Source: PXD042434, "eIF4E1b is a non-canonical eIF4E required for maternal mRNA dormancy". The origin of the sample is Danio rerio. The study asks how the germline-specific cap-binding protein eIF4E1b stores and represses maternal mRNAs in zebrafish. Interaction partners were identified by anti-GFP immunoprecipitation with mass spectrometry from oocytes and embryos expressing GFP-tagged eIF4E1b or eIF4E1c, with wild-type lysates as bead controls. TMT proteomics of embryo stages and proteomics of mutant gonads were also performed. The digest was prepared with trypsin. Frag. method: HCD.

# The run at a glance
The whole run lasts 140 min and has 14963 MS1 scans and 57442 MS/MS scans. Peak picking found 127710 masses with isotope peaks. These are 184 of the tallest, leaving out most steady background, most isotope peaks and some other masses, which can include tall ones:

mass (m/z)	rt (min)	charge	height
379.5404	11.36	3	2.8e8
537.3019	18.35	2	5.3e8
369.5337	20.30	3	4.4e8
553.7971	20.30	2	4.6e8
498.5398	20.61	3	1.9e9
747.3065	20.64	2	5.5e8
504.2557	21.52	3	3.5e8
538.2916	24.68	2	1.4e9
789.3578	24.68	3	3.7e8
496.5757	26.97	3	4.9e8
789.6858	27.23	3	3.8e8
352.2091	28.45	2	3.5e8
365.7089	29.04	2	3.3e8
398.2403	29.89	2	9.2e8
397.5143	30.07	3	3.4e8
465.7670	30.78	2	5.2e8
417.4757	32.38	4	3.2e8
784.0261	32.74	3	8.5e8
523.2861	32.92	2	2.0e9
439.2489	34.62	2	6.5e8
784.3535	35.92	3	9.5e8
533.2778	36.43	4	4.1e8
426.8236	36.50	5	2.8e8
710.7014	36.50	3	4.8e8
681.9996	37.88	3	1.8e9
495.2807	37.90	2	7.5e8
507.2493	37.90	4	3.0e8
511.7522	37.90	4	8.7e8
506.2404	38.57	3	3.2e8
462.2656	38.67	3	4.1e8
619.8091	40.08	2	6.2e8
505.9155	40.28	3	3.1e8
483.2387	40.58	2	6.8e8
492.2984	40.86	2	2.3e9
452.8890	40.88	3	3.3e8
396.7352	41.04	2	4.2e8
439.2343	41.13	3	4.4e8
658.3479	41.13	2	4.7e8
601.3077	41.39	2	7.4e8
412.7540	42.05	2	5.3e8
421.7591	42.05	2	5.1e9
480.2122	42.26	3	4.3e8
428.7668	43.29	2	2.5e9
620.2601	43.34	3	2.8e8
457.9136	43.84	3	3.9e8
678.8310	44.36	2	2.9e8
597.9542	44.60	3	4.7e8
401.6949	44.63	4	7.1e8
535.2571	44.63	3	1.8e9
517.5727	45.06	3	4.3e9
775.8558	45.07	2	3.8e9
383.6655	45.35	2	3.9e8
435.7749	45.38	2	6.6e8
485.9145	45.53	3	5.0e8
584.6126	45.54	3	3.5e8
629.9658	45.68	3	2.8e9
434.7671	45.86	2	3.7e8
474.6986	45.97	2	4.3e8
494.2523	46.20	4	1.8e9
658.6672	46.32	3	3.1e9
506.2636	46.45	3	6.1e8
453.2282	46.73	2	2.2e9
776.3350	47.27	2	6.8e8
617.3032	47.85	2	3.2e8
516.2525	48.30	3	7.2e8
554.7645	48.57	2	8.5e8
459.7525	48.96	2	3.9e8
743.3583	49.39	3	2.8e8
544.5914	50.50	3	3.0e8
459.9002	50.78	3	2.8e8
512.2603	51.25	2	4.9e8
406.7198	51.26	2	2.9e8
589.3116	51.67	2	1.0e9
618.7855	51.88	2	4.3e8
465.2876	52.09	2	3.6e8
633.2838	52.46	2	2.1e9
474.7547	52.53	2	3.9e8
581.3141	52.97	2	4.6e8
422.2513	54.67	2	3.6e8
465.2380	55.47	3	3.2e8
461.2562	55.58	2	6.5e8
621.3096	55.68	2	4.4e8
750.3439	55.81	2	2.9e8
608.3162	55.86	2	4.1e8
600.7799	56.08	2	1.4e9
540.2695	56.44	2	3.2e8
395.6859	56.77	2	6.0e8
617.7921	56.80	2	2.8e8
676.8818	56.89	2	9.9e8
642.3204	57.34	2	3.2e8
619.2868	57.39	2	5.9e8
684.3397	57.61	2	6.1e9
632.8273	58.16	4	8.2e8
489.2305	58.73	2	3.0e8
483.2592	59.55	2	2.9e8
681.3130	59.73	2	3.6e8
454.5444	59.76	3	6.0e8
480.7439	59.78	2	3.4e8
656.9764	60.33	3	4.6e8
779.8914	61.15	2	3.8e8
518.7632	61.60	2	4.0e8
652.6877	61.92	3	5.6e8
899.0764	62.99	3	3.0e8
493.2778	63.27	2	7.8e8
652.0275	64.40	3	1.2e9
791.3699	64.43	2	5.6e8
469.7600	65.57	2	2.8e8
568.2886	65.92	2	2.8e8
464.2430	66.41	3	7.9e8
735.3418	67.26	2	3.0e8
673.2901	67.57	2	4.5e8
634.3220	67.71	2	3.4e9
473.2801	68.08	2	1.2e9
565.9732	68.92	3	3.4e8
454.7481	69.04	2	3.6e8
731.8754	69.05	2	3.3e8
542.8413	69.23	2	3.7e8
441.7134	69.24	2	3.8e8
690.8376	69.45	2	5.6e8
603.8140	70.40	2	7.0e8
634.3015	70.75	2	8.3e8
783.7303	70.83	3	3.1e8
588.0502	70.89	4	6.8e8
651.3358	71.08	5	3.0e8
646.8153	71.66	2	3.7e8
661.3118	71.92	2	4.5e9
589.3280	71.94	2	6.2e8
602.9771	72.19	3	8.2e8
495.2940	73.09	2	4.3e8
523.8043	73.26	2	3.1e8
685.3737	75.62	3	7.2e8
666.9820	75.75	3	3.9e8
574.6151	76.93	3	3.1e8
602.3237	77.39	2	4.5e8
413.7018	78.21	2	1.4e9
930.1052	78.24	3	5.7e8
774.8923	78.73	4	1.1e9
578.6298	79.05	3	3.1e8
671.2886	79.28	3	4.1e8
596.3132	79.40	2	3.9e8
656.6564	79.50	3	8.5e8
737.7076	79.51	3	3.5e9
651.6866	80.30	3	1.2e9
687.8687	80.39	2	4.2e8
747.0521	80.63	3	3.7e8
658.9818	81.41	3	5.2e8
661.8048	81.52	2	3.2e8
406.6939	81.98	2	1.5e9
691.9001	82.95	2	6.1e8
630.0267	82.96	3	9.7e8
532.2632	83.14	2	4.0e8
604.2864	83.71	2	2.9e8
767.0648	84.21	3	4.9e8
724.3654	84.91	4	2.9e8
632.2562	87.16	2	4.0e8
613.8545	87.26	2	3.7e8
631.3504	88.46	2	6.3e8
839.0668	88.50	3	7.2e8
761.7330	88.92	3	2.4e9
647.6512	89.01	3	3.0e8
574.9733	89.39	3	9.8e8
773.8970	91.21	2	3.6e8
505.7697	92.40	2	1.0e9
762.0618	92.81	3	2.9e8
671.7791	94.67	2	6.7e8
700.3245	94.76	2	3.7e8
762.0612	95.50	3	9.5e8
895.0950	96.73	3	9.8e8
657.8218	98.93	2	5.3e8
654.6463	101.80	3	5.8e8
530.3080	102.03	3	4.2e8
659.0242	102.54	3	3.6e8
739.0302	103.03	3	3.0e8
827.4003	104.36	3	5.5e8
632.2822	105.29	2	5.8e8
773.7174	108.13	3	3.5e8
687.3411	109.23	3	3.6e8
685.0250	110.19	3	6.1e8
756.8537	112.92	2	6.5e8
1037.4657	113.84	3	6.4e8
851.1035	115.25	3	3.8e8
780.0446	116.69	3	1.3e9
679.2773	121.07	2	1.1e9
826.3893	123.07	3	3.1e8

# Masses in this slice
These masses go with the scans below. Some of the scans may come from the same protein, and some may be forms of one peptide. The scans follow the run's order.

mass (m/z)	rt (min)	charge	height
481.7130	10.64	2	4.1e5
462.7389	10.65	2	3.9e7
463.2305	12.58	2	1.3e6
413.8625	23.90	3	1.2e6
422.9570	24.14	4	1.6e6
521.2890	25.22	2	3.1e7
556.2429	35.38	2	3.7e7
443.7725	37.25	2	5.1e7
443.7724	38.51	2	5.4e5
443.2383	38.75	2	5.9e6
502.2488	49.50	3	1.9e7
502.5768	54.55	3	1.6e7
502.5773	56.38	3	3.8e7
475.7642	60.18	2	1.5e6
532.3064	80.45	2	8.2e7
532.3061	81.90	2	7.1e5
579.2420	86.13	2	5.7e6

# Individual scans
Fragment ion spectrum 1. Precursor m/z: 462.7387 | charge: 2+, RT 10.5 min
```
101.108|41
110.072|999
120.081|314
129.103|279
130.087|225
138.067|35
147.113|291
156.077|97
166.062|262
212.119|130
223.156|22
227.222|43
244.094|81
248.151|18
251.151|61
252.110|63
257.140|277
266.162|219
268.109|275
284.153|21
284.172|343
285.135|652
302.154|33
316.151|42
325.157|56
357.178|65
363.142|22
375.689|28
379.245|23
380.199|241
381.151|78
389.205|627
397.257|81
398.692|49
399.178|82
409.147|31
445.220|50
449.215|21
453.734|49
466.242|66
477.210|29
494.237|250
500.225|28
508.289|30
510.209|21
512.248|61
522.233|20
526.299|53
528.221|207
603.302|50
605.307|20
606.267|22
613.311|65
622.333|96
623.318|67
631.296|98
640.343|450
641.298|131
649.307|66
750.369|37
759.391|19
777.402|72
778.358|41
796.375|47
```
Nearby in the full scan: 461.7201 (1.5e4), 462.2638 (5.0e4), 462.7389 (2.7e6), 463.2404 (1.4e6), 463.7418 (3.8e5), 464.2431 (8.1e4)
Identified fragments: 147.113 is y1 +K; 284.172 is y2 +H; 397.257 is y3 +I; 526.299 is y4 +E; 640.343 is y5 +N; 777.402 is y6 +H; 389.205 is y6++; 285.135 is b2 +FH; 399.178 is b3 +N; 528.221 is b4 +E; 778.358 is b6 +IH; 129.103 is y1-H2O; 130.087 is y1-NH3; 266.162 is y2-H2O; 379.245 is y3-H2O; 508.289 is y4-H2O; 622.333 is y5-H2O; 623.318 is y5-NH3; 759.391 is y6-H2O; 380.199 is y6-H2O++; 510.209 is b4-H2O; 257.140 is a2; 500.225 is a4; 750.369 is a6; 453.734 is p-H2O++; 223.156 is int. IH-CO; 244.094 is int. NE; 251.151 is int. IH; 252.110 is int. HN; 357.178 is int. NEI; 363.142 is int. HNE-H2O; 381.151 is int. HNE; 494.237 is int. HNEI; 101.108 is K immonium; 110.072 is H immonium; 120.081 is F immonium
Putative peptide: FHNEIHK - 99%

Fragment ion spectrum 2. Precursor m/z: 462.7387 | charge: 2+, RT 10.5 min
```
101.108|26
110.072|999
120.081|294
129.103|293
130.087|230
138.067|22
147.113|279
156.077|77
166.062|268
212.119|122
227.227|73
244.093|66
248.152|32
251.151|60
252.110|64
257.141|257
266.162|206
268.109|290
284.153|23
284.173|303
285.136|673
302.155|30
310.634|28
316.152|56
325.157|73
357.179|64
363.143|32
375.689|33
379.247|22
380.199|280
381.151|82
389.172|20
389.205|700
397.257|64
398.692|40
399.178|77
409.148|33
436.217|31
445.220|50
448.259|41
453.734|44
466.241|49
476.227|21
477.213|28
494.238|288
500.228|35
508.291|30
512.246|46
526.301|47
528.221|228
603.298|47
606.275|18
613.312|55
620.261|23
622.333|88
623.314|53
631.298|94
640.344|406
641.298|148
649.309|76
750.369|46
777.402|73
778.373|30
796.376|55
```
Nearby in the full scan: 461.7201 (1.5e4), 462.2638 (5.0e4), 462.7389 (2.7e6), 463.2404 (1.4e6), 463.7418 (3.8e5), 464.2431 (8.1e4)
The same precursor as scan 1 and at about the same time. The peaks in common include scan 1's b6, y1, y2, y3, y4, y5, y6 and y6++.
Identified fragments: 147.113 is y1 +K; 284.173 is y2 +H; 397.257 is y3 +I; 526.301 is y4 +E; 640.344 is y5 +N; 777.402 is y6 +H; 389.205 is y6++; 285.136 is b2 +FH; 399.178 is b3 +N; 528.221 is b4 +E; 778.373 is b6 +IH; 129.103 is y1-H2O; 130.087 is y1-NH3; 266.162 is y2-H2O; 379.247 is y3-H2O; 508.291 is y4-H2O; 622.333 is y5-H2O; 623.314 is y5-NH3; 380.199 is y6-H2O++; 257.141 is a2; 500.228 is a4; 750.369 is a6; 453.734 is p-H2O++; 244.093 is int. NE; 251.151 is int. IH; 252.110 is int. HN; 357.179 is int. NEI; 363.143 is int. HNE-H2O; 381.151 is int. HNE; 494.238 is int. HNEI; 101.108 is K immonium; 110.072 is H immonium; 120.081 is F immonium
Putative peptide: FHNEIHK - 99%

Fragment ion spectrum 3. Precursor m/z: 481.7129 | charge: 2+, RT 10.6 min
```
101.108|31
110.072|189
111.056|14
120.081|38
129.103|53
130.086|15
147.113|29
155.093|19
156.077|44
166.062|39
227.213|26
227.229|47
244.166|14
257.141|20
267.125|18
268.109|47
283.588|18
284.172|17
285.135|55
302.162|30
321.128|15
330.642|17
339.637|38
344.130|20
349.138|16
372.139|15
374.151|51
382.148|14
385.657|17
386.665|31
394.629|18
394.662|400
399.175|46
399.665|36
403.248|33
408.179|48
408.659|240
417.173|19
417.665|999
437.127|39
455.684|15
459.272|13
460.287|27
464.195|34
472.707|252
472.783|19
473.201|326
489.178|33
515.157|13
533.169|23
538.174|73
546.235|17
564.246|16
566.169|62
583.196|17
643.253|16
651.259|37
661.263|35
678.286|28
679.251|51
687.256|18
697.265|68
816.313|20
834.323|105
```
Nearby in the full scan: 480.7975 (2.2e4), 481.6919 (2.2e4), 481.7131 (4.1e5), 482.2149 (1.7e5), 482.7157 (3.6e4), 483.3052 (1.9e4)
Relative to scan 1, the neutral mass is about 37.95 Da heavier. The peaks in common include that scan's b2, b3, y1 and y2. Shifted by that mass, divided by the ion's charge: that scan's b4 to 566.169, b6 to 816.313, y4 to 564.246, y5 to 678.286, y6++ to 408.179.
Identified fragments: 147.113 is y1 +K; 284.172 is y2 +H; 564.246 is y4 +E[+37.9469]I; 678.286 is y5 +N; 408.179 is y6++ +H; 285.135 is b2 +FH; 399.175 is b3 +N; 566.169 is b4 +E[+37.9469]; 283.588 is b4++; 679.251 is b5 +I; 816.313 is b6 +H; 408.659 is b6++; 129.103 is y1-H2O; 130.086 is y1-NH3; 546.235 is y4-H2O; 661.263 is y5-NH3; 330.642 is y5-H2O++; 399.665 is y6-NH3++; 267.125 is b2-H2O; 382.148 is b3-NH3; 257.141 is a2; 538.174 is a4; 651.259 is a5; 472.707 is p-H2O++; 473.201 is p-NH3++; 101.108 is K immonium; 110.072 is H immonium; 120.081 is F immonium
Putative peptide: FHNEIHK, carrying a calcium ion in place of two protons (+37.947 Da) at an undetermined site - 90%

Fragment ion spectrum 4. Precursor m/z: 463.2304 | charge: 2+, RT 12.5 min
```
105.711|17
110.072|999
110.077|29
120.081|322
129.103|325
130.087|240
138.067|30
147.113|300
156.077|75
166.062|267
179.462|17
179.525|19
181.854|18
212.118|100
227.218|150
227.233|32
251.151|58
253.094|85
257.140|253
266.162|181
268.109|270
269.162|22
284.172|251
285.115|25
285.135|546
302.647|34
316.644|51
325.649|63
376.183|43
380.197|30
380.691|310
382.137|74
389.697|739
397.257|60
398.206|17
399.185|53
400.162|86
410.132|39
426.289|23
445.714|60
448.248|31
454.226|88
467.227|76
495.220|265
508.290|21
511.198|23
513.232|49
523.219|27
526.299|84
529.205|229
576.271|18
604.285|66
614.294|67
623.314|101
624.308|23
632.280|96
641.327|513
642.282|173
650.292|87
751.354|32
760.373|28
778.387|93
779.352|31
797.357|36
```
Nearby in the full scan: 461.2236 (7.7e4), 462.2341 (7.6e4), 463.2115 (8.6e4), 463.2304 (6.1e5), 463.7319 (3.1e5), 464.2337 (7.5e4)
Against scan 1, the neutral mass is about 0.98 Da heavier. Recurring here: that scan's b2, y1, y2, y3 and y4. Moved by the same mass: scan 1's b3 to 400.162, b4 to 529.205, b6 to 779.352, y5 to 641.327, y6 to 778.387.
Identified fragments: 147.113 is y1 +K; 284.172 is y2 +H; 397.257 is y3 +I; 526.299 is y4 +E; 641.327 is y5 +N[+0.9840]; 778.387 is y6 +H; 389.697 is y6++; 285.135 is b2 +FH; 400.162 is b3 +N[+0.9840]; 529.205 is b4 +E; 779.352 is b6 +IH; 129.103 is y1-H2O; 130.087 is y1-NH3; 266.162 is y2-H2O; 508.290 is y4-H2O; 623.314 is y5-H2O; 760.373 is y6-H2O; 380.691 is y6-H2O++; 511.198 is b4-H2O; 257.140 is a2; 751.354 is a6; 454.226 is p-H2O++; 251.151 is int. IH; 253.094 is int. HN[+0.9840]; 380.197 is int. EIH; 382.137 is int. HN[+0.9840]E; 495.220 is int. HN[+0.9840]EI; 110.072 is H immonium; 120.081 is F immonium
Putative peptide: FHN[+0.9840]EIHK - 99%

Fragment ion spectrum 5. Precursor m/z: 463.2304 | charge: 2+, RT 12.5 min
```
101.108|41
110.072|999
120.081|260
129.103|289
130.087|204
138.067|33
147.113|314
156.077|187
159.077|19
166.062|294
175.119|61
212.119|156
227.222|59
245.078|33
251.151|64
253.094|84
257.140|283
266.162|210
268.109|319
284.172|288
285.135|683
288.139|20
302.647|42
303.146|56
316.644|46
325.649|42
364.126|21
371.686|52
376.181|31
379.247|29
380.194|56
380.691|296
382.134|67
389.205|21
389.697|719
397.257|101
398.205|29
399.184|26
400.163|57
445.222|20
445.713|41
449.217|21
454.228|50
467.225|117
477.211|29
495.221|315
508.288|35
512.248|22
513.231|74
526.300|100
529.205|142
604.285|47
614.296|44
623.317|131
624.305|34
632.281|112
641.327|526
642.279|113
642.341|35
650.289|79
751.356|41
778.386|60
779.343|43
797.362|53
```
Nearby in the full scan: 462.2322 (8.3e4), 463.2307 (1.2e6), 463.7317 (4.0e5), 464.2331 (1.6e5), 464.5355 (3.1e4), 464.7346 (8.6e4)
Same precursor as scan 4 and at about the same time. Shared peaks include scan 4's b6, y1, y2, y3, y4, y5, y6 and y6++.
Identified fragments: 147.113 is y1 +K; 284.172 is y2 +H; 397.257 is y3 +I; 526.300 is y4 +E; 641.327 is y5 +N[+0.9840]; 778.386 is y6 +H; 389.697 is y6++; 285.135 is b2 +FH; 400.163 is b3 +N[+0.9840]; 529.205 is b4 +E; 779.343 is b6 +IH; 129.103 is y1-H2O; 130.087 is y1-NH3; 266.162 is y2-H2O; 379.247 is y3-H2O; 508.288 is y4-H2O; 623.317 is y5-H2O; 624.305 is y5-NH3; 380.691 is y6-H2O++; 257.140 is a2; 751.356 is a6; 454.228 is p-H2O++; 245.078 is int. N[+0.9840]E; 251.151 is int. IH; 253.094 is int. HN[+0.9840]; 364.126 is int. HN[+0.9840]E-H2O; 380.194 is int. EIH; 382.134 is int. HN[+0.9840]E; 495.221 is int. HN[+0.9840]EI; 101.108 is K immonium; 110.072 is H immonium; 120.081 is F immonium
Putative peptide: FHN[+0.9840]EIHK - 99%

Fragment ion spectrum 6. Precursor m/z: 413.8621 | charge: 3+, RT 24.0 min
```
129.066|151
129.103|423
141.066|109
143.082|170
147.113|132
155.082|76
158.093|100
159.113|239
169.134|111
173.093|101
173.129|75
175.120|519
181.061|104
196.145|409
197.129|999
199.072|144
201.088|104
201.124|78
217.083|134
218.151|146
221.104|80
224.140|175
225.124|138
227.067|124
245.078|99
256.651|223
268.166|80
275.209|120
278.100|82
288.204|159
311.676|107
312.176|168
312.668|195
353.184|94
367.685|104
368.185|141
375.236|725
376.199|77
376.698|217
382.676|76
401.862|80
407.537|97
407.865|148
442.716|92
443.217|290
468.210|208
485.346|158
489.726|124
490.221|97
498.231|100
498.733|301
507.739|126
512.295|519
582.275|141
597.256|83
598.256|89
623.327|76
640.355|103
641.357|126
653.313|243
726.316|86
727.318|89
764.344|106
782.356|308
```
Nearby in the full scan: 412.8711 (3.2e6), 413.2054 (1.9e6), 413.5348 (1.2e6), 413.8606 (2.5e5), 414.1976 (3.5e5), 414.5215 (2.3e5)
Identified fragments: 147.113 is y1 +K; 275.209 is y2 +K; 582.275 is y5 +SAC[+45.9877]; 653.313 is y6 +A; 782.356 is y7 +E; 143.082 is b2 +AA; 129.103 is y1-H2O; 764.344 is y7-H2O; 382.676 is y7-H2O++
Putative peptide: AAESVEASAC[+45.9877]KK - 90%

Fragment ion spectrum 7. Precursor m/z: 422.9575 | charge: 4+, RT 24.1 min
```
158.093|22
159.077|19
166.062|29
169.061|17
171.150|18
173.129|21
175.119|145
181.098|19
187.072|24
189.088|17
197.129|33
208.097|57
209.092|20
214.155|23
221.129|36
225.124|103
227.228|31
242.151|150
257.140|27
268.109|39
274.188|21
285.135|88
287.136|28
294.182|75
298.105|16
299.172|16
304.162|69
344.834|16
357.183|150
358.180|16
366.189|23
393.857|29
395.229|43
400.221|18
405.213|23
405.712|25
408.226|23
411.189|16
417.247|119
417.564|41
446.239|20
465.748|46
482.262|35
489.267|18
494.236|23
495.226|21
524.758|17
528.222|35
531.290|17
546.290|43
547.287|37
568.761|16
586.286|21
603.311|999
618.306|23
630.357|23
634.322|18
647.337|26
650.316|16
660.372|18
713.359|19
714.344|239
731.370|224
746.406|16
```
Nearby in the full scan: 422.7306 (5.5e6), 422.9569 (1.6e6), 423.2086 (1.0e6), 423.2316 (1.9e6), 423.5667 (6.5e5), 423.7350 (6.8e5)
Identified fragments: 294.182 is y2 +FK; 395.229 is y3 +T; 482.262 is y4 +S; 524.758 is y9++; 285.135 is b2 +FH; 528.222 is b4 +NE; 568.761 is b9++; 650.316 is y6-H2O; 257.140 is a2
Putative peptide: FHNEIHKN[+0.9840]DASTFK - 80%

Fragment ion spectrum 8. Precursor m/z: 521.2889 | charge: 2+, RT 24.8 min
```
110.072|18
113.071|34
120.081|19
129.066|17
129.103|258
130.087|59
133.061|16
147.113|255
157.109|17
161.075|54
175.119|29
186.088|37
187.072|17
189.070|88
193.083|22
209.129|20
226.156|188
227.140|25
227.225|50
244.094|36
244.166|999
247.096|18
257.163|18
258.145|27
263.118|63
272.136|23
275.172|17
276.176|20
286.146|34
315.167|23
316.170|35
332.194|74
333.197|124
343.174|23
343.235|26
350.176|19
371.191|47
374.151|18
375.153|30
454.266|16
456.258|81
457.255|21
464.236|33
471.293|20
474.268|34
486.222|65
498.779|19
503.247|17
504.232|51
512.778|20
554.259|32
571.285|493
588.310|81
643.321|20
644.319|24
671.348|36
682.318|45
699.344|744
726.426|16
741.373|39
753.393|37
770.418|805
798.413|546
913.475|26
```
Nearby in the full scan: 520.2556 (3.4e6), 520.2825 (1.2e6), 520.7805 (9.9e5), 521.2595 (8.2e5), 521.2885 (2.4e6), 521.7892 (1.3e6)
Identified fragments: 147.113 is y1 +K; 244.166 is y2 +P; 343.235 is y3 +V; 471.293 is y4 +Q; 272.136 is b2 +RD; 343.174 is b3 +A; 456.258 is b4 +I; 571.285 is b5 +D; 286.146 is b5++; 699.344 is b6 +Q; 350.176 is b6++; 798.413 is b7 +V; 129.103 is y1-H2O; 130.087 is y1-NH3; 226.156 is y2-H2O; 227.140 is y2-NH3; 454.266 is y4-NH3; 554.259 is b5-NH3; 682.318 is b6-NH3; 671.348 is a6; 770.418 is a7; 512.778 is p-NH3++; 187.072 is int. DA; 244.094 is int. DQ
Putative peptide: RDAIDQVPK - 99%

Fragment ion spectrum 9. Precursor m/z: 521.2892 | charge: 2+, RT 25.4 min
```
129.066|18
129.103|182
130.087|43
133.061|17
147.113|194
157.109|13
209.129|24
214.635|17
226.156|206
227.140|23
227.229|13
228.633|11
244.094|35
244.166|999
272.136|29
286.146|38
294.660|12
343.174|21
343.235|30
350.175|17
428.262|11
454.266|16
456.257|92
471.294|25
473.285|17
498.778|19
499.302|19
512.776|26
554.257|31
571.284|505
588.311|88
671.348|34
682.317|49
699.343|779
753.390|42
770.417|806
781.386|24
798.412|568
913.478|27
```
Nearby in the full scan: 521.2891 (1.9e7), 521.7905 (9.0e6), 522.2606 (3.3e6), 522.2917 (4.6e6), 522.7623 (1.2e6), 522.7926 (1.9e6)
The same precursor as scan 8. Shared peaks include scan 8's b5++, b6, b6++, b7, y1, y2, y3 and y4.
Identified fragments: 147.113 is y1 +K; 244.166 is y2 +P; 343.235 is y3 +V; 471.294 is y4 +Q; 272.136 is b2 +RD; 343.174 is b3 +A; 456.257 is b4 +I; 228.633 is b4++; 571.284 is b5 +D; 286.146 is b5++; 699.343 is b6 +Q; 350.175 is b6++; 798.412 is b7 +V; 129.103 is y1-H2O; 130.087 is y1-NH3; 226.156 is y2-H2O; 227.140 is y2-NH3; 454.266 is y4-NH3; 554.257 is b5-NH3; 682.317 is b6-NH3; 781.386 is b7-NH3; 428.262 is a4; 671.348 is a6; 770.417 is a7; 512.776 is p-NH3++; 244.094 is int. DQ
Putative peptide: RDAIDQVPK - 99%

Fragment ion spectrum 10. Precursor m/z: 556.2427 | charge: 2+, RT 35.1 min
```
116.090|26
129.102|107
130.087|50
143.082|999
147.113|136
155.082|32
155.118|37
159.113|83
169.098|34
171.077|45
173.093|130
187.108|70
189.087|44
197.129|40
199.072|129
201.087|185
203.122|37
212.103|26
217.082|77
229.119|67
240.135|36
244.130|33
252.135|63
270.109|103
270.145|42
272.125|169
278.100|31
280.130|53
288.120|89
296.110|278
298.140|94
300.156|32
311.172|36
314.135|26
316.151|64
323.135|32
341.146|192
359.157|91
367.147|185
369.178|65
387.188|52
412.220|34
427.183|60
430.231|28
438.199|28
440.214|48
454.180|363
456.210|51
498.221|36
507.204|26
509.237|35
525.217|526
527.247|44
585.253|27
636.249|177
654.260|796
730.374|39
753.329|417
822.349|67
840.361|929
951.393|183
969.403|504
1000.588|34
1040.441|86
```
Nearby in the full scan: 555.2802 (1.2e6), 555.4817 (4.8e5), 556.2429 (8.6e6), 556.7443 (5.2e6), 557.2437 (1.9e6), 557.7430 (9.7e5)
Relative to scan 6, the neutral mass is about 128.09 Da lighter. Shared peaks include that scan's b2 and y1. Moved by the same mass: scan 6's y5 to 454.180 (y4 here), y6 to 525.217 (y5 here), y7 to 654.260 (y6 here).
Identified fragments: 147.113 is y1 +K; 296.110 is y2 +C[+45.9877]; 367.147 is y3 +A; 454.180 is y4 +S; 525.217 is y5 +A; 654.260 is y6 +E; 753.329 is y7 +V; 840.361 is y8 +S; 969.403 is y9 +E; 1040.441 is y10 +A; 143.082 is b2 +AA; 272.125 is b3 +E; 359.157 is b4 +S; 129.102 is y1-H2O; 130.087 is y1-NH3; 278.100 is y2-H2O; 507.204 is y5-H2O; 636.249 is y6-H2O; 822.349 is y8-H2O; 951.393 is y9-H2O; 341.146 is b4-H2O; 440.214 is b5-H2O; 244.130 is a3; 159.113 is int. SV-CO; 169.098 is int. SV-H2O; 173.093 is int. AE-CO; 187.108 is int. SV; 189.087 is int. ES-CO; 199.072 is int. ES-H2O; 201.087 is int. AE; 217.082 is int. ES; 229.119 is int. VE; 270.109 is int. AES-H2O; 288.120 is int. AES; 298.140 is int. ESV-H2O; 300.156 is int. VEA; 316.151 is int. ESV; 387.188 is int. AESV
Putative peptide: AAESVEASAC[+45.9877]K - 90%

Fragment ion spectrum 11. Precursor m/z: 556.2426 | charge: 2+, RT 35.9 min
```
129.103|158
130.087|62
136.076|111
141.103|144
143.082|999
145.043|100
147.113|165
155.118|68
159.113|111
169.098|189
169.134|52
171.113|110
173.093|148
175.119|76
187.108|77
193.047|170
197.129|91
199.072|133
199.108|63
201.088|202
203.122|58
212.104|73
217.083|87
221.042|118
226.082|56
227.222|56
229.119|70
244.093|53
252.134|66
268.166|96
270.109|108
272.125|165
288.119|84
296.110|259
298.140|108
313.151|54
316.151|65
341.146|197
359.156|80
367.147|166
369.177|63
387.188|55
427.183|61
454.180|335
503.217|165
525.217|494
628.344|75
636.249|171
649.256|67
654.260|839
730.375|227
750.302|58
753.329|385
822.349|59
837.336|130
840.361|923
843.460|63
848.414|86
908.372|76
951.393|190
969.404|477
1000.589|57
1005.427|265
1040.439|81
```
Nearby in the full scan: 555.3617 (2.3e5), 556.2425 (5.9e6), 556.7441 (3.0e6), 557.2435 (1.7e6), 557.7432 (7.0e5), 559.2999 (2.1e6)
Same precursor as scan 10. Recurring here: scan 10's y3, y4, y5, y6, y7, y8, y9 and y10.
Identified fragments: 147.113 is y1 +K; 296.110 is y2 +C[+45.9877]; 367.147 is y3 +A; 454.180 is y4 +S; 525.217 is y5 +A; 654.260 is y6 +E; 753.329 is y7 +V; 840.361 is y8 +S; 969.404 is y9 +E; 1040.439 is y10 +A; 143.082 is b2 +AA; 272.125 is b3 +E; 359.156 is b4 +S; 129.103 is y1-H2O; 130.087 is y1-NH3; 636.249 is y6-H2O; 822.349 is y8-H2O; 951.393 is y9-H2O; 341.146 is b4-H2O; 159.113 is int. SV-CO; 169.098 is int. SV-H2O; 173.093 is int. AE-CO; 187.108 is int. SV; 193.047 is int. AC[+45.9877]-CO; 199.072 is int. ES-H2O; 201.088 is int. AE; 217.083 is int. ES; 221.042 is int. AC[+45.9877]; 229.119 is int. VE; 270.109 is int. AES-H2O; 288.119 is int. AES; 298.140 is int. ESV-H2O; 316.151 is int. ESV; 387.188 is int. AESV
Putative peptide: AAESVEASAC[+45.9877]K - 90%

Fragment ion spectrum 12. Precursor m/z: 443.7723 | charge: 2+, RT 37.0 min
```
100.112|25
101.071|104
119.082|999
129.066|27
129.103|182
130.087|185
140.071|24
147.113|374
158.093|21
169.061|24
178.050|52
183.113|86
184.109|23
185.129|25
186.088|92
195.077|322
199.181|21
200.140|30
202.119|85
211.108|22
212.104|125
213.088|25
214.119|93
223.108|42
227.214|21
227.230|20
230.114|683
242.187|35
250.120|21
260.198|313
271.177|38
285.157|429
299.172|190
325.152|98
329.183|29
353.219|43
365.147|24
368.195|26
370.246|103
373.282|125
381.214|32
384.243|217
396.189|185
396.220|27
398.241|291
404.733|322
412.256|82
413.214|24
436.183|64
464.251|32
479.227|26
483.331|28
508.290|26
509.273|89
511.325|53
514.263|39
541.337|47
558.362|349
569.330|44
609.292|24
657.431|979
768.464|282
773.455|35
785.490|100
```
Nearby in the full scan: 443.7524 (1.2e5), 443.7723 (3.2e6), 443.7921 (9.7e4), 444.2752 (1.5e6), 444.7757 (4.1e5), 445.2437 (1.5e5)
Identified fragments: 147.113 is y1 +K; 260.198 is y2 +I; 373.282 is y3 +L; 558.362 is y5 +NA; 657.431 is y6 +V; 785.490 is y7 +Q; 230.114 is b2 +TQ; 329.183 is b3 +V; 514.263 is b5 +NA; 129.103 is y1-H2O; 130.087 is y1-NH3; 242.187 is y2-H2O; 541.337 is y5-NH3; 768.464 is y7-NH3; 212.104 is b2-H2O; 213.088 is b2-NH3; 202.119 is a2; 158.093 is int. NA-CO; 185.129 is int. AL; 186.088 is int. NA; 214.119 is int. VN; 285.157 is int. VNA; 299.172 is int. NAL; 398.241 is int. VNAL; 412.256 is int. NALI; 413.214 is int. QVNA; 101.071 is Q immonium
Putative peptide: TQVNALIK - 99%

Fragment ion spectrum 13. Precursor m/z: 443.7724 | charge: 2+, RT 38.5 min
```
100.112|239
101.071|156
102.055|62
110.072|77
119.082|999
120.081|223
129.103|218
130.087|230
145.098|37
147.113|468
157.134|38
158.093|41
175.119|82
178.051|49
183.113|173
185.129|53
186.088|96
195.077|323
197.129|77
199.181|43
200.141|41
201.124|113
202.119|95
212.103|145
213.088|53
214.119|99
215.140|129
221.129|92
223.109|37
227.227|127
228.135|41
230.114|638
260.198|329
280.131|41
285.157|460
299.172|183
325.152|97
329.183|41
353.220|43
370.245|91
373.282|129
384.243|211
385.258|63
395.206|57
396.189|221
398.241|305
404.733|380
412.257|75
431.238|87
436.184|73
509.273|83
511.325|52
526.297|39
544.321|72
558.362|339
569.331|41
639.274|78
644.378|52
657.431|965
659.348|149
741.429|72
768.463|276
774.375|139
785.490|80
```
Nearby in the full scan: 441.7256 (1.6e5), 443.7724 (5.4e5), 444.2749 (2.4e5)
The same precursor as scan 12, but 2 min later. Recurring here: scan 12's b2, b3, y1, y2, y3, y5, y6 and y7.
Identified fragments: 147.113 is y1 +K; 260.198 is y2 +I; 373.282 is y3 +L; 558.362 is y5 +NA; 657.431 is y6 +V; 785.490 is y7 +Q; 230.114 is b2 +TQ; 329.183 is b3 +V; 129.103 is y1-H2O; 130.087 is y1-NH3; 768.463 is y7-NH3; 212.103 is b2-H2O; 213.088 is b2-NH3; 202.119 is a2; 285.157 is int. VNA; 299.172 is int. NAL; 398.241 is int. VNAL; 412.257 is int. NALI; 101.071 is Q immonium
Putative peptide: TQVNALIK - 99%

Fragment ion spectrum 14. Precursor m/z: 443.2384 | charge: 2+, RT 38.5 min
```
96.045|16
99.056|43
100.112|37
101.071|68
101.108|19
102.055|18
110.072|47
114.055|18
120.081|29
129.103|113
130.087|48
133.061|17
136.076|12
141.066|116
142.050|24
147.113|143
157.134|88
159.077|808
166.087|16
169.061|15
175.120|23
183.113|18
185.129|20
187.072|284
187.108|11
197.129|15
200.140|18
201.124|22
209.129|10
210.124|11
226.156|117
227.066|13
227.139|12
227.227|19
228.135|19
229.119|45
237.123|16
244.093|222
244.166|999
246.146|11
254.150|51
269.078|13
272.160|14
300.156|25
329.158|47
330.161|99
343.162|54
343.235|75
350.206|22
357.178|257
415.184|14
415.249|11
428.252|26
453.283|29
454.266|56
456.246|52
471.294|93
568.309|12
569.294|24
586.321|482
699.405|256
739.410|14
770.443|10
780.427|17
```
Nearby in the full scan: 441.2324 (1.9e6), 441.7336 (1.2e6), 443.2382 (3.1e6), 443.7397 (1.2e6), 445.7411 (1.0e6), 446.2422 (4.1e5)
Against scan 8, this peptide measures about 156.10 Da lighter. Shared peaks include that scan's y1, y2, y3 and y4. Shifted by that mass: scan 8's b3 to 187.072 (b2 here), b4 to 300.156 (b3 here), b5 to 415.184 (b4 here).
Identified fragments: 147.113 is y1 +K; 244.166 is y2 +P; 343.235 is y3 +V; 471.294 is y4 +Q; 586.321 is y5 +D; 699.405 is y6 +I; 350.206 is y6++; 770.443 is y7 +A; 187.072 is b2 +DA; 300.156 is b3 +I; 415.184 is b4 +D; 129.103 is y1-H2O; 130.087 is y1-NH3; 226.156 is y2-H2O; 227.139 is y2-NH3; 453.283 is y4-H2O; 454.266 is y4-NH3; 568.309 is y5-H2O; 569.294 is y5-NH3; 169.061 is b2-H2O; 159.077 is a2; 272.160 is a3; 157.134 is int. AI-CO; 185.129 is int. AI; 197.129 is int. VP; 200.140 is int. QV-CO; 201.124 is int. ID-CO; 228.135 is int. QV; 229.119 is int. ID; 244.093 is int. DQ; 343.162 is int. DQV; 357.178 is int. IDQ; 456.246 is int. IDQV; 101.071 is Q immonium; 101.108 is K immonium
Putative peptide: DAIDQVPK - 99%

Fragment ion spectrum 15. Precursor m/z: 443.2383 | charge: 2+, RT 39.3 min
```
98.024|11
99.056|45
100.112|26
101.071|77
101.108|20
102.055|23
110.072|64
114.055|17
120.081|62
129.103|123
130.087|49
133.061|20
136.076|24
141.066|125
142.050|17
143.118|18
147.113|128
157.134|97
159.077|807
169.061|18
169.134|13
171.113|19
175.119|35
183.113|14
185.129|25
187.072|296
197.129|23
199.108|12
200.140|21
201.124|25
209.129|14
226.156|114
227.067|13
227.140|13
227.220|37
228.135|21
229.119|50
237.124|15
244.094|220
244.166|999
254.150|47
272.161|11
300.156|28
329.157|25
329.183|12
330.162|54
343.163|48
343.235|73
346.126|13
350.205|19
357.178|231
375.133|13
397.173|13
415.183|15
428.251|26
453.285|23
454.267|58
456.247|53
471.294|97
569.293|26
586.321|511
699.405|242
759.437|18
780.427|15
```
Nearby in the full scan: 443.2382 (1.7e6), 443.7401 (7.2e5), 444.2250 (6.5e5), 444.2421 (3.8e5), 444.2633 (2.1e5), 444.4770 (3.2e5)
The same precursor as scan 14. Recurring here: that scan's b4, y1, y2, y3, y4, y5, y6 and y6++.
Identified fragments: 147.113 is y1 +K; 244.166 is y2 +P; 343.235 is y3 +V; 471.294 is y4 +Q; 586.321 is y5 +D; 699.405 is y6 +I; 350.205 is y6++; 187.072 is b2 +DA; 300.156 is b3 +I; 415.183 is b4 +D; 129.103 is y1-H2O; 130.087 is y1-NH3; 226.156 is y2-H2O; 227.140 is y2-NH3; 453.285 is y4-H2O; 454.267 is y4-NH3; 569.293 is y5-NH3; 169.061 is b2-H2O; 397.173 is b4-H2O; 159.077 is a2; 272.161 is a3; 157.134 is int. AI-CO; 169.134 is int. VP-CO; 185.129 is int. AI; 197.129 is int. VP; 200.140 is int. QV-CO; 201.124 is int. ID-CO; 228.135 is int. QV; 229.119 is int. ID; 244.094 is int. DQ; 343.163 is int. DQV; 357.178 is int. IDQ; 456.247 is int. IDQV; 101.071 is Q immonium; 101.108 is K immonium
Putative peptide: DAIDQVPK - 99%

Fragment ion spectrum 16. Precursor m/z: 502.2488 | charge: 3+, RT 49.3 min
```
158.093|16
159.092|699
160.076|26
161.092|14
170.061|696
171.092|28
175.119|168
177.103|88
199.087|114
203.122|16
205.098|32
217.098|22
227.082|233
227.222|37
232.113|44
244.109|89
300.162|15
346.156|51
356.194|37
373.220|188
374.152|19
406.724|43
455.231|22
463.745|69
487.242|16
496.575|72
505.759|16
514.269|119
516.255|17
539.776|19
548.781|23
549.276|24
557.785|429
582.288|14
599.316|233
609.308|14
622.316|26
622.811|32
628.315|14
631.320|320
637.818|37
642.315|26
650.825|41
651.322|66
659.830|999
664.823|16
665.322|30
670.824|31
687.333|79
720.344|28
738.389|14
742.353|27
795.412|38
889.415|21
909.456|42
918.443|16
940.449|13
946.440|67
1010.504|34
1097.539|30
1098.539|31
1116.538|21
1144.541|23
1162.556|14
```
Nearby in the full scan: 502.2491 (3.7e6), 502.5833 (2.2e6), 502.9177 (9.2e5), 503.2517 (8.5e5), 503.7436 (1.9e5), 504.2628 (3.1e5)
Identified fragments: 175.119 is y1 +R; 373.220 is y3 +PT; 599.316 is y5 +PE; 300.162 is y5++; 406.724 is y7++ +GR; 463.745 is y8++ +N; 514.269 is y9++ +T; 557.785 is y10++ +S; 631.320 is y11++ +F; 659.830 is y12++ +G; 244.109 is b2 +WG; 158.093 is y1-NH3; 356.194 is y3-NH3; 582.288 is y5-NH3; 738.389 is y6-NH3; 795.412 is y7-NH3; 909.456 is y8-NH3; 455.231 is y8-NH3++; 1010.504 is y9-NH3; 505.759 is y9-NH3++; 1097.539 is y10-NH3; 548.781 is y10-H2O++; 549.276 is y10-NH3++; 622.316 is y11-H2O++; 622.811 is y11-NH3++; 650.825 is y12-H2O++; 651.322 is y12-NH3++; 496.575 is p-NH3+++; 177.103 is int. GF-CO; 205.098 is int. GF; 159.092 is W immonium; 1098.539 is y10-NH3 iso1
Putative peptide: WGFSTNGRPEPTR - 99%

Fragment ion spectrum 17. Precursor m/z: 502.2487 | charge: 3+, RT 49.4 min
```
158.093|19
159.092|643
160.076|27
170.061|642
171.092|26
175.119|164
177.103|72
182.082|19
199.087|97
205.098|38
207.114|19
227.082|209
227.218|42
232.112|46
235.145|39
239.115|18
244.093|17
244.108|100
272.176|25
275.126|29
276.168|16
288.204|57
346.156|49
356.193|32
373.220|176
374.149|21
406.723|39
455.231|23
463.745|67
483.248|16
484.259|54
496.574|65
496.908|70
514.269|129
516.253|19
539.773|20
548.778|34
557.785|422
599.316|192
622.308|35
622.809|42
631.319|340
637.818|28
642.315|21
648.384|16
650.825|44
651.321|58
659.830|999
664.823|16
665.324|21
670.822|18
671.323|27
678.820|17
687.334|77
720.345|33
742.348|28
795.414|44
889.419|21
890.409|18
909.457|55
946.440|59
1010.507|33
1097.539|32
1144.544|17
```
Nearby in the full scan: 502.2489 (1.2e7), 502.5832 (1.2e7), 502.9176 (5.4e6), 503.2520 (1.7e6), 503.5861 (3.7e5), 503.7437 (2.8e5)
Same precursor as scan 16 and at about the same time. Recurring here: scan 16's y3, y5, y7++, y8++, y9++, y10++, y11++ and y12++.
Identified fragments: 175.119 is y1 +R; 276.168 is y2 +T; 373.220 is y3 +P; 599.316 is y5 +PE; 406.723 is y7++ +GR; 463.745 is y8++ +N; 514.269 is y9++ +T; 557.785 is y10++ +S; 631.319 is y11++ +F; 659.830 is y12++ +G; 244.108 is b2 +WG; 158.093 is y1-NH3; 356.193 is y3-NH3; 795.414 is y7-NH3; 909.457 is y8-NH3; 455.231 is y8-NH3++; 1010.507 is y9-NH3; 1097.539 is y10-NH3; 548.778 is y10-H2O++; 622.308 is y11-H2O++; 622.809 is y11-NH3++; 650.825 is y12-H2O++; 651.321 is y12-NH3++; 496.574 is p-NH3+++; 177.103 is int. GF-CO; 205.098 is int. GF; 159.092 is W immonium; 496.908 is p-NH3+++ iso1
Putative peptide: WGFSTNGRPEPTR - 99%

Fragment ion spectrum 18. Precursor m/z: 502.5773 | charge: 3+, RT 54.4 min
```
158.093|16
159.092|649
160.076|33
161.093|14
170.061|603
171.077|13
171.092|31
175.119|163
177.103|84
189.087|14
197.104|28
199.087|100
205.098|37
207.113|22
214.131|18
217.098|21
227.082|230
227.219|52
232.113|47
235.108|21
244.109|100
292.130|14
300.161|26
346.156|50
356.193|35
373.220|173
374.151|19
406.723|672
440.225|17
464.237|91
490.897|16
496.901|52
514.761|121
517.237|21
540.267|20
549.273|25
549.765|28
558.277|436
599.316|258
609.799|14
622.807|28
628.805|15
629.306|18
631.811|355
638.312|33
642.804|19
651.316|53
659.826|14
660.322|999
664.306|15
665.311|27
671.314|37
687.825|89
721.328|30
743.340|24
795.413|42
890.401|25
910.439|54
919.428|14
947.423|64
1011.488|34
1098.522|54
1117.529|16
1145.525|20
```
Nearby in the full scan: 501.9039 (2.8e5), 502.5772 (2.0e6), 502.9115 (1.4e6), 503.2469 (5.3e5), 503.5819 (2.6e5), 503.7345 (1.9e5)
Compared with scan 16, this peptide measures about 0.99 Da heavier. Shared peaks include scan 16's b2, y1, y3, y5, y5++ and y7++. Moved by the same mass, divided by the ion's charge: scan 16's y8++ to 464.237, y9++ to 514.761, y10++ to 558.277, y11++ to 631.811, y12++ to 660.322.
Identified fragments: 175.119 is y1 +R; 373.220 is y3 +PT; 599.316 is y5 +PE; 300.161 is y5++; 406.723 is y7++ +GR; 464.237 is y8++ +N[+0.9840]; 514.761 is y9++ +T; 558.277 is y10++ +S; 631.811 is y11++ +F; 660.322 is y12++ +G; 244.109 is b2 +WG; 158.093 is y1-NH3; 356.193 is y3-NH3; 795.413 is y7-NH3; 910.439 is y8-NH3; 1011.488 is y9-NH3; 1098.522 is y10-NH3; 549.273 is y10-H2O++; 549.765 is y10-NH3++; 622.807 is y11-H2O++; 651.316 is y12-H2O++; 496.901 is p-NH3+++; 161.093 is int. ST-CO; 171.077 is int. ST-H2O; 177.103 is int. GF-CO; 189.087 is int. ST; 205.098 is int. GF; 207.113 is int. FS-CO; 214.131 is int. GR; 217.098 is int. FS-H2O; 235.108 is int. FS; 292.130 is int. GFS; 440.225 is int. GRPE; 159.092 is W immonium
Putative peptide: WGFSTN[+0.9840]GRPEPTR - 99%

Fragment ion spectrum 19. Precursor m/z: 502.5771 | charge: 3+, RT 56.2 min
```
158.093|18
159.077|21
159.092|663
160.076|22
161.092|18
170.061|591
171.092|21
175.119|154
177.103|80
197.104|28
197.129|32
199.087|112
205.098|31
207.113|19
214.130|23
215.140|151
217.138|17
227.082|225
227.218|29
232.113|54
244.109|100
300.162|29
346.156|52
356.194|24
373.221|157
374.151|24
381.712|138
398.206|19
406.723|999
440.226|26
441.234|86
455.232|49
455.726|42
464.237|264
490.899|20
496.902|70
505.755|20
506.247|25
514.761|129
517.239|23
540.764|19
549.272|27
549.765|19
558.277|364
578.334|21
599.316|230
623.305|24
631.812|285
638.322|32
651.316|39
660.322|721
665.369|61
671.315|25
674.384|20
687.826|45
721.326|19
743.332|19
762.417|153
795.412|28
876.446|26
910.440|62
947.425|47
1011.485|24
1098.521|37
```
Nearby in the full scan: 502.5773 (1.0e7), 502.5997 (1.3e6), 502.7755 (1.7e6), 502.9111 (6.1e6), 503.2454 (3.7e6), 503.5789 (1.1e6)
Same precursor as scan 18, but 2 min later. Shared peaks include that scan's y5, y5++, y7++, y8++, y9++, y10++, y11++ and y12++.
Identified fragments: 175.119 is y1 +R; 373.221 is y3 +PT; 599.316 is y5 +PE; 300.162 is y5++; 406.723 is y7++ +GR; 464.237 is y8++ +N[+0.9840]; 514.761 is y9++ +T; 558.277 is y10++ +S; 631.812 is y11++ +F; 660.322 is y12++ +G; 244.109 is b2 +WG; 158.093 is y1-NH3; 356.194 is y3-NH3; 795.412 is y7-NH3; 398.206 is y7-NH3++; 910.440 is y8-NH3; 455.232 is y8-H2O++; 455.726 is y8-NH3++; 1011.485 is y9-NH3; 505.755 is y9-H2O++; 506.247 is y9-NH3++; 1098.521 is y10-NH3; 549.272 is y10-H2O++; 549.765 is y10-NH3++; 651.316 is y12-H2O++; 496.902 is p-NH3+++; 177.103 is int. GF-CO; 205.098 is int. GF; 214.130 is int. GR; 440.226 is int. GRPE; 159.092 is W immonium
Putative peptide: WGFSTN[+0.9840]GRPEPTR - 99%

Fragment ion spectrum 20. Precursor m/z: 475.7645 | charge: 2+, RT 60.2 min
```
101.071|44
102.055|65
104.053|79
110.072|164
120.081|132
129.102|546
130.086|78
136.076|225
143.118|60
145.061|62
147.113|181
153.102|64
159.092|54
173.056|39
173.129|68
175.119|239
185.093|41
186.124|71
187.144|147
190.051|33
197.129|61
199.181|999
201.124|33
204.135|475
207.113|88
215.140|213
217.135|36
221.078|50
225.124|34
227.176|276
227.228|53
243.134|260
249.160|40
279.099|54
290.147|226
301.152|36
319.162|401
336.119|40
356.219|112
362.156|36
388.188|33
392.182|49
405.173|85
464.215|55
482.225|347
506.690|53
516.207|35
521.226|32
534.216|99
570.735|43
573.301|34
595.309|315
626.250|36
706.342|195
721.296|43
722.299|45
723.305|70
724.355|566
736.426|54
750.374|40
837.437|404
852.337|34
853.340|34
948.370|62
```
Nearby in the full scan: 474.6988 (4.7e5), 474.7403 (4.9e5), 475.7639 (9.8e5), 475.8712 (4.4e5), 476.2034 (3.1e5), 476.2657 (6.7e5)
Identified fragments: 147.113 is y1 +K; 204.135 is y2 +G; 319.162 is y3 +D; 482.225 is y4 +Y; 595.309 is y5 +L; 724.355 is y6 +E; 837.437 is y7 +L; 227.176 is b2 +IL; 356.219 is b3 +E; 129.102 is y1-H2O; 130.086 is y1-NH3; 186.124 is y2-H2O; 301.152 is y3-H2O; 464.215 is y4-H2O; 706.342 is y6-H2O; 199.181 is a2; 145.061 is int. DG-CO; 173.056 is int. DG; 215.140 is int. LE-CO; 225.124 is int. LE-H2O; 243.134 is int. LE; 279.099 is int. YD; 336.119 is int. YDG; 392.182 is int. LYD; 521.226 is int. ELYD; 102.055 is E immonium; 136.076 is Y immonium
Putative peptide: ILELYDGK - 99%

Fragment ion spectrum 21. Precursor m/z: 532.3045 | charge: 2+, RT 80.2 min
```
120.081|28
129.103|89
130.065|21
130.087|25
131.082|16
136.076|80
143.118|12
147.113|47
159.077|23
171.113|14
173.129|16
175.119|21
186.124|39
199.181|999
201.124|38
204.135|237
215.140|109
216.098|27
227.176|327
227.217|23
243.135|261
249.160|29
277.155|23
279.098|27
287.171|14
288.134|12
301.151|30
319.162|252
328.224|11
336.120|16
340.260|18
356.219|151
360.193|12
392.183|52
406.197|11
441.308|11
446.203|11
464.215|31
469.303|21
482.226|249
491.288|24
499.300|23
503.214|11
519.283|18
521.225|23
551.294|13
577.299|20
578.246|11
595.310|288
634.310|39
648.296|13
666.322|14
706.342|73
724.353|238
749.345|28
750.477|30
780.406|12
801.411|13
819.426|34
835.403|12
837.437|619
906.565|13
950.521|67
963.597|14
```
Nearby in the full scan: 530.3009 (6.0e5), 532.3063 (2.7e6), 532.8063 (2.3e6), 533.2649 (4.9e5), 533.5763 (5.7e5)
Against scan 20, the neutral mass is about 113.08 Da heavier. Recurring here: that scan's b2, y1, y2, y3, y4, y5, y6 and y7. Shifted by that mass: scan 20's b3 to 469.303 (b4 here).
Identified fragments: 147.113 is y1 +K; 204.135 is y2 +G; 319.162 is y3 +D; 482.226 is y4 +Y; 595.310 is y5 +L; 724.353 is y6 +E; 837.437 is y7 +L; 950.521 is y8 +I; 227.176 is b2 +LI; 340.260 is b3 +L; 469.303 is b4 +E; 129.103 is y1-H2O; 130.087 is y1-NH3; 186.124 is y2-H2O; 301.151 is y3-H2O; 464.215 is y4-H2O; 577.299 is y5-H2O; 706.342 is y6-H2O; 819.426 is y7-H2O; 199.181 is a2; 441.308 is a4; 215.140 is int. LE-CO; 243.135 is int. LE; 249.160 is int. LY-CO; 277.155 is int. LY; 279.098 is int. YD; 336.120 is int. YDG; 356.219 is int. ILE; 392.183 is int. LYD; 406.197 is int. ELY; 519.283 is int. LELY; 521.225 is int. ELYD; 136.076 is Y immonium
Putative peptide: LILELYDGK - 99%

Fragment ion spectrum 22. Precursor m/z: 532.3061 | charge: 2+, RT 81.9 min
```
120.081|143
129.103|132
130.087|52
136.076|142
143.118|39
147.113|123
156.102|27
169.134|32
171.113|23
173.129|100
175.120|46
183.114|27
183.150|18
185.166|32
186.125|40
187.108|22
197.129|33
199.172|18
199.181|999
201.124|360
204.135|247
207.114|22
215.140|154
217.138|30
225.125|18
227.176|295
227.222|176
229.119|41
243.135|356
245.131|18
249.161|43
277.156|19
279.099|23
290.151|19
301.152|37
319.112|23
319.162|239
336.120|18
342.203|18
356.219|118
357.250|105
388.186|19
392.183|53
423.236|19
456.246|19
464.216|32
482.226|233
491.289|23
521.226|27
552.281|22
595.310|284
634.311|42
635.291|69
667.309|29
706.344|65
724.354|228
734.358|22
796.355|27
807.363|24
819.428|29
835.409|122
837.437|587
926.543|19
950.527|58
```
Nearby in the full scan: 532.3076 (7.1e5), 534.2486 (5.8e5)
Same precursor as scan 21, but 2 min later. Shared peaks include that scan's y1, y2, y3, y4, y5, y6, y7 and y8.
Identified fragments: 147.113 is y1 +K; 204.135 is y2 +G; 319.162 is y3 +D; 482.226 is y4 +Y; 595.310 is y5 +L; 724.354 is y6 +E; 837.437 is y7 +L; 950.527 is y8 +I; 227.176 is b2 +LI; 129.103 is y1-H2O; 130.087 is y1-NH3; 186.125 is y2-H2O; 187.108 is y2-NH3; 301.152 is y3-H2O; 464.216 is y4-H2O; 706.344 is y6-H2O; 819.428 is y7-H2O; 199.181 is a2; 215.140 is int. LE-CO; 225.125 is int. LE-H2O; 243.135 is int. LE; 249.161 is int. LY-CO; 277.156 is int. LY; 279.099 is int. YD; 336.120 is int. YDG; 356.219 is int. ILE; 392.183 is int. LYD; 521.226 is int. ELYD; 136.076 is Y immonium
Putative peptide: LILELYDGK - 99%

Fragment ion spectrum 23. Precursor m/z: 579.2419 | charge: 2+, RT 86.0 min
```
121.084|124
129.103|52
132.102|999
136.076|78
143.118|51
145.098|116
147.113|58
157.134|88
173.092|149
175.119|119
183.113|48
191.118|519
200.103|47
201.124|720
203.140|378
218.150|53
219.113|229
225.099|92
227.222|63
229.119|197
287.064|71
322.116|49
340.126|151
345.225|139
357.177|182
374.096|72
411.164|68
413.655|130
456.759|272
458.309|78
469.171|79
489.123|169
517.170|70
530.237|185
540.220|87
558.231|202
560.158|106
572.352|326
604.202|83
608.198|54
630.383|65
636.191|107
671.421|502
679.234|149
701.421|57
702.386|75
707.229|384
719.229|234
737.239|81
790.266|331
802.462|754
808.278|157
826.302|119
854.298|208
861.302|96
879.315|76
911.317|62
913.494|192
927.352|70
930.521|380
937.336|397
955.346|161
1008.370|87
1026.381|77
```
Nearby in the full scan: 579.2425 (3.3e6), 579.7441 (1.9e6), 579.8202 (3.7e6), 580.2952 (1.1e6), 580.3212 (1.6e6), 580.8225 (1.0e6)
Identified fragments: 132.102 is y1 +L; 203.140 is y2 +A; 219.113 is b2 +FA; 558.231 is b5 +DSH; 707.229 is b6 +C[+45.9877]; 854.298 is b7 +F; 955.346 is b8 +T; 1026.381 is b9 +A; 540.220 is b5-H2O; 937.336 is b8-H2O; 469.171 is b8-H2O++; 1008.370 is b9-H2O; 191.118 is a2; 530.237 is a5; 679.234 is a6; 826.302 is a7; 927.352 is a8; 322.116 is int. DSH-H2O; 340.126 is int. DSH; 374.096 is int. SHC[+45.9877]; 411.164 is int. ADSH; 489.123 is int. DSHC[+45.9877]
Putative peptide: FADSHC[+45.9877]FTAL - 85%

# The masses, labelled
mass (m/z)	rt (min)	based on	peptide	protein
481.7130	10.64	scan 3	FHNEIHK, carrying a calcium ion in place of two protons (+37.947 Da) at an undetermined site	tdrd6
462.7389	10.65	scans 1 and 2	FHNEIHK	tdrd6
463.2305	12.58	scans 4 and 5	FHN[+0.9840]EIHK	tdrd6
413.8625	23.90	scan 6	AAESVEASAC[+45.9877]KK	tdrd6
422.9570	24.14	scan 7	FHNEIHKN[+0.9840]DASTFK (uncertain)	tdrd6, if the peptide is right
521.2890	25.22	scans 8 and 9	RDAIDQVPK	tdrd6
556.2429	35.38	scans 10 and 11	AAESVEASAC[+45.9877]K	tdrd6
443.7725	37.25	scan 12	TQVNALIK	tdrd6
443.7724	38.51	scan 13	TQVNALIK	tdrd6
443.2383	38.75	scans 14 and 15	DAIDQVPK	tdrd6
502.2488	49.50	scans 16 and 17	WGFSTNGRPEPTR	tdrd6
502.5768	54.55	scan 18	WGFSTN[+0.9840]GRPEPTR	tdrd6
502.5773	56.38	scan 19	WGFSTN[+0.9840]GRPEPTR	tdrd6
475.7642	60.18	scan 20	ILELYDGK	tdrd6
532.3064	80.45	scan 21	LILELYDGK	tdrd6
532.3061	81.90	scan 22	LILELYDGK	tdrd6
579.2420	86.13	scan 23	FADSHC[+45.9877]FTAL	tdrd6

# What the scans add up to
- Scans 1, 2, 3, 4, 5, 6, 8, 9, 10, 11, 12, 13, 14, 15, 16, 17, 18, 19, 20, 21, 22 and 23: 10 peptides of Tudor domain-containing 6 (tdrd6, F1R237). These scans cover residues 1060-1069, 1079-1095, 1098-1104, 1119-1130, 1138-1146 and 1168-1180 of its 2117 residues. Scan 7 may belong here too.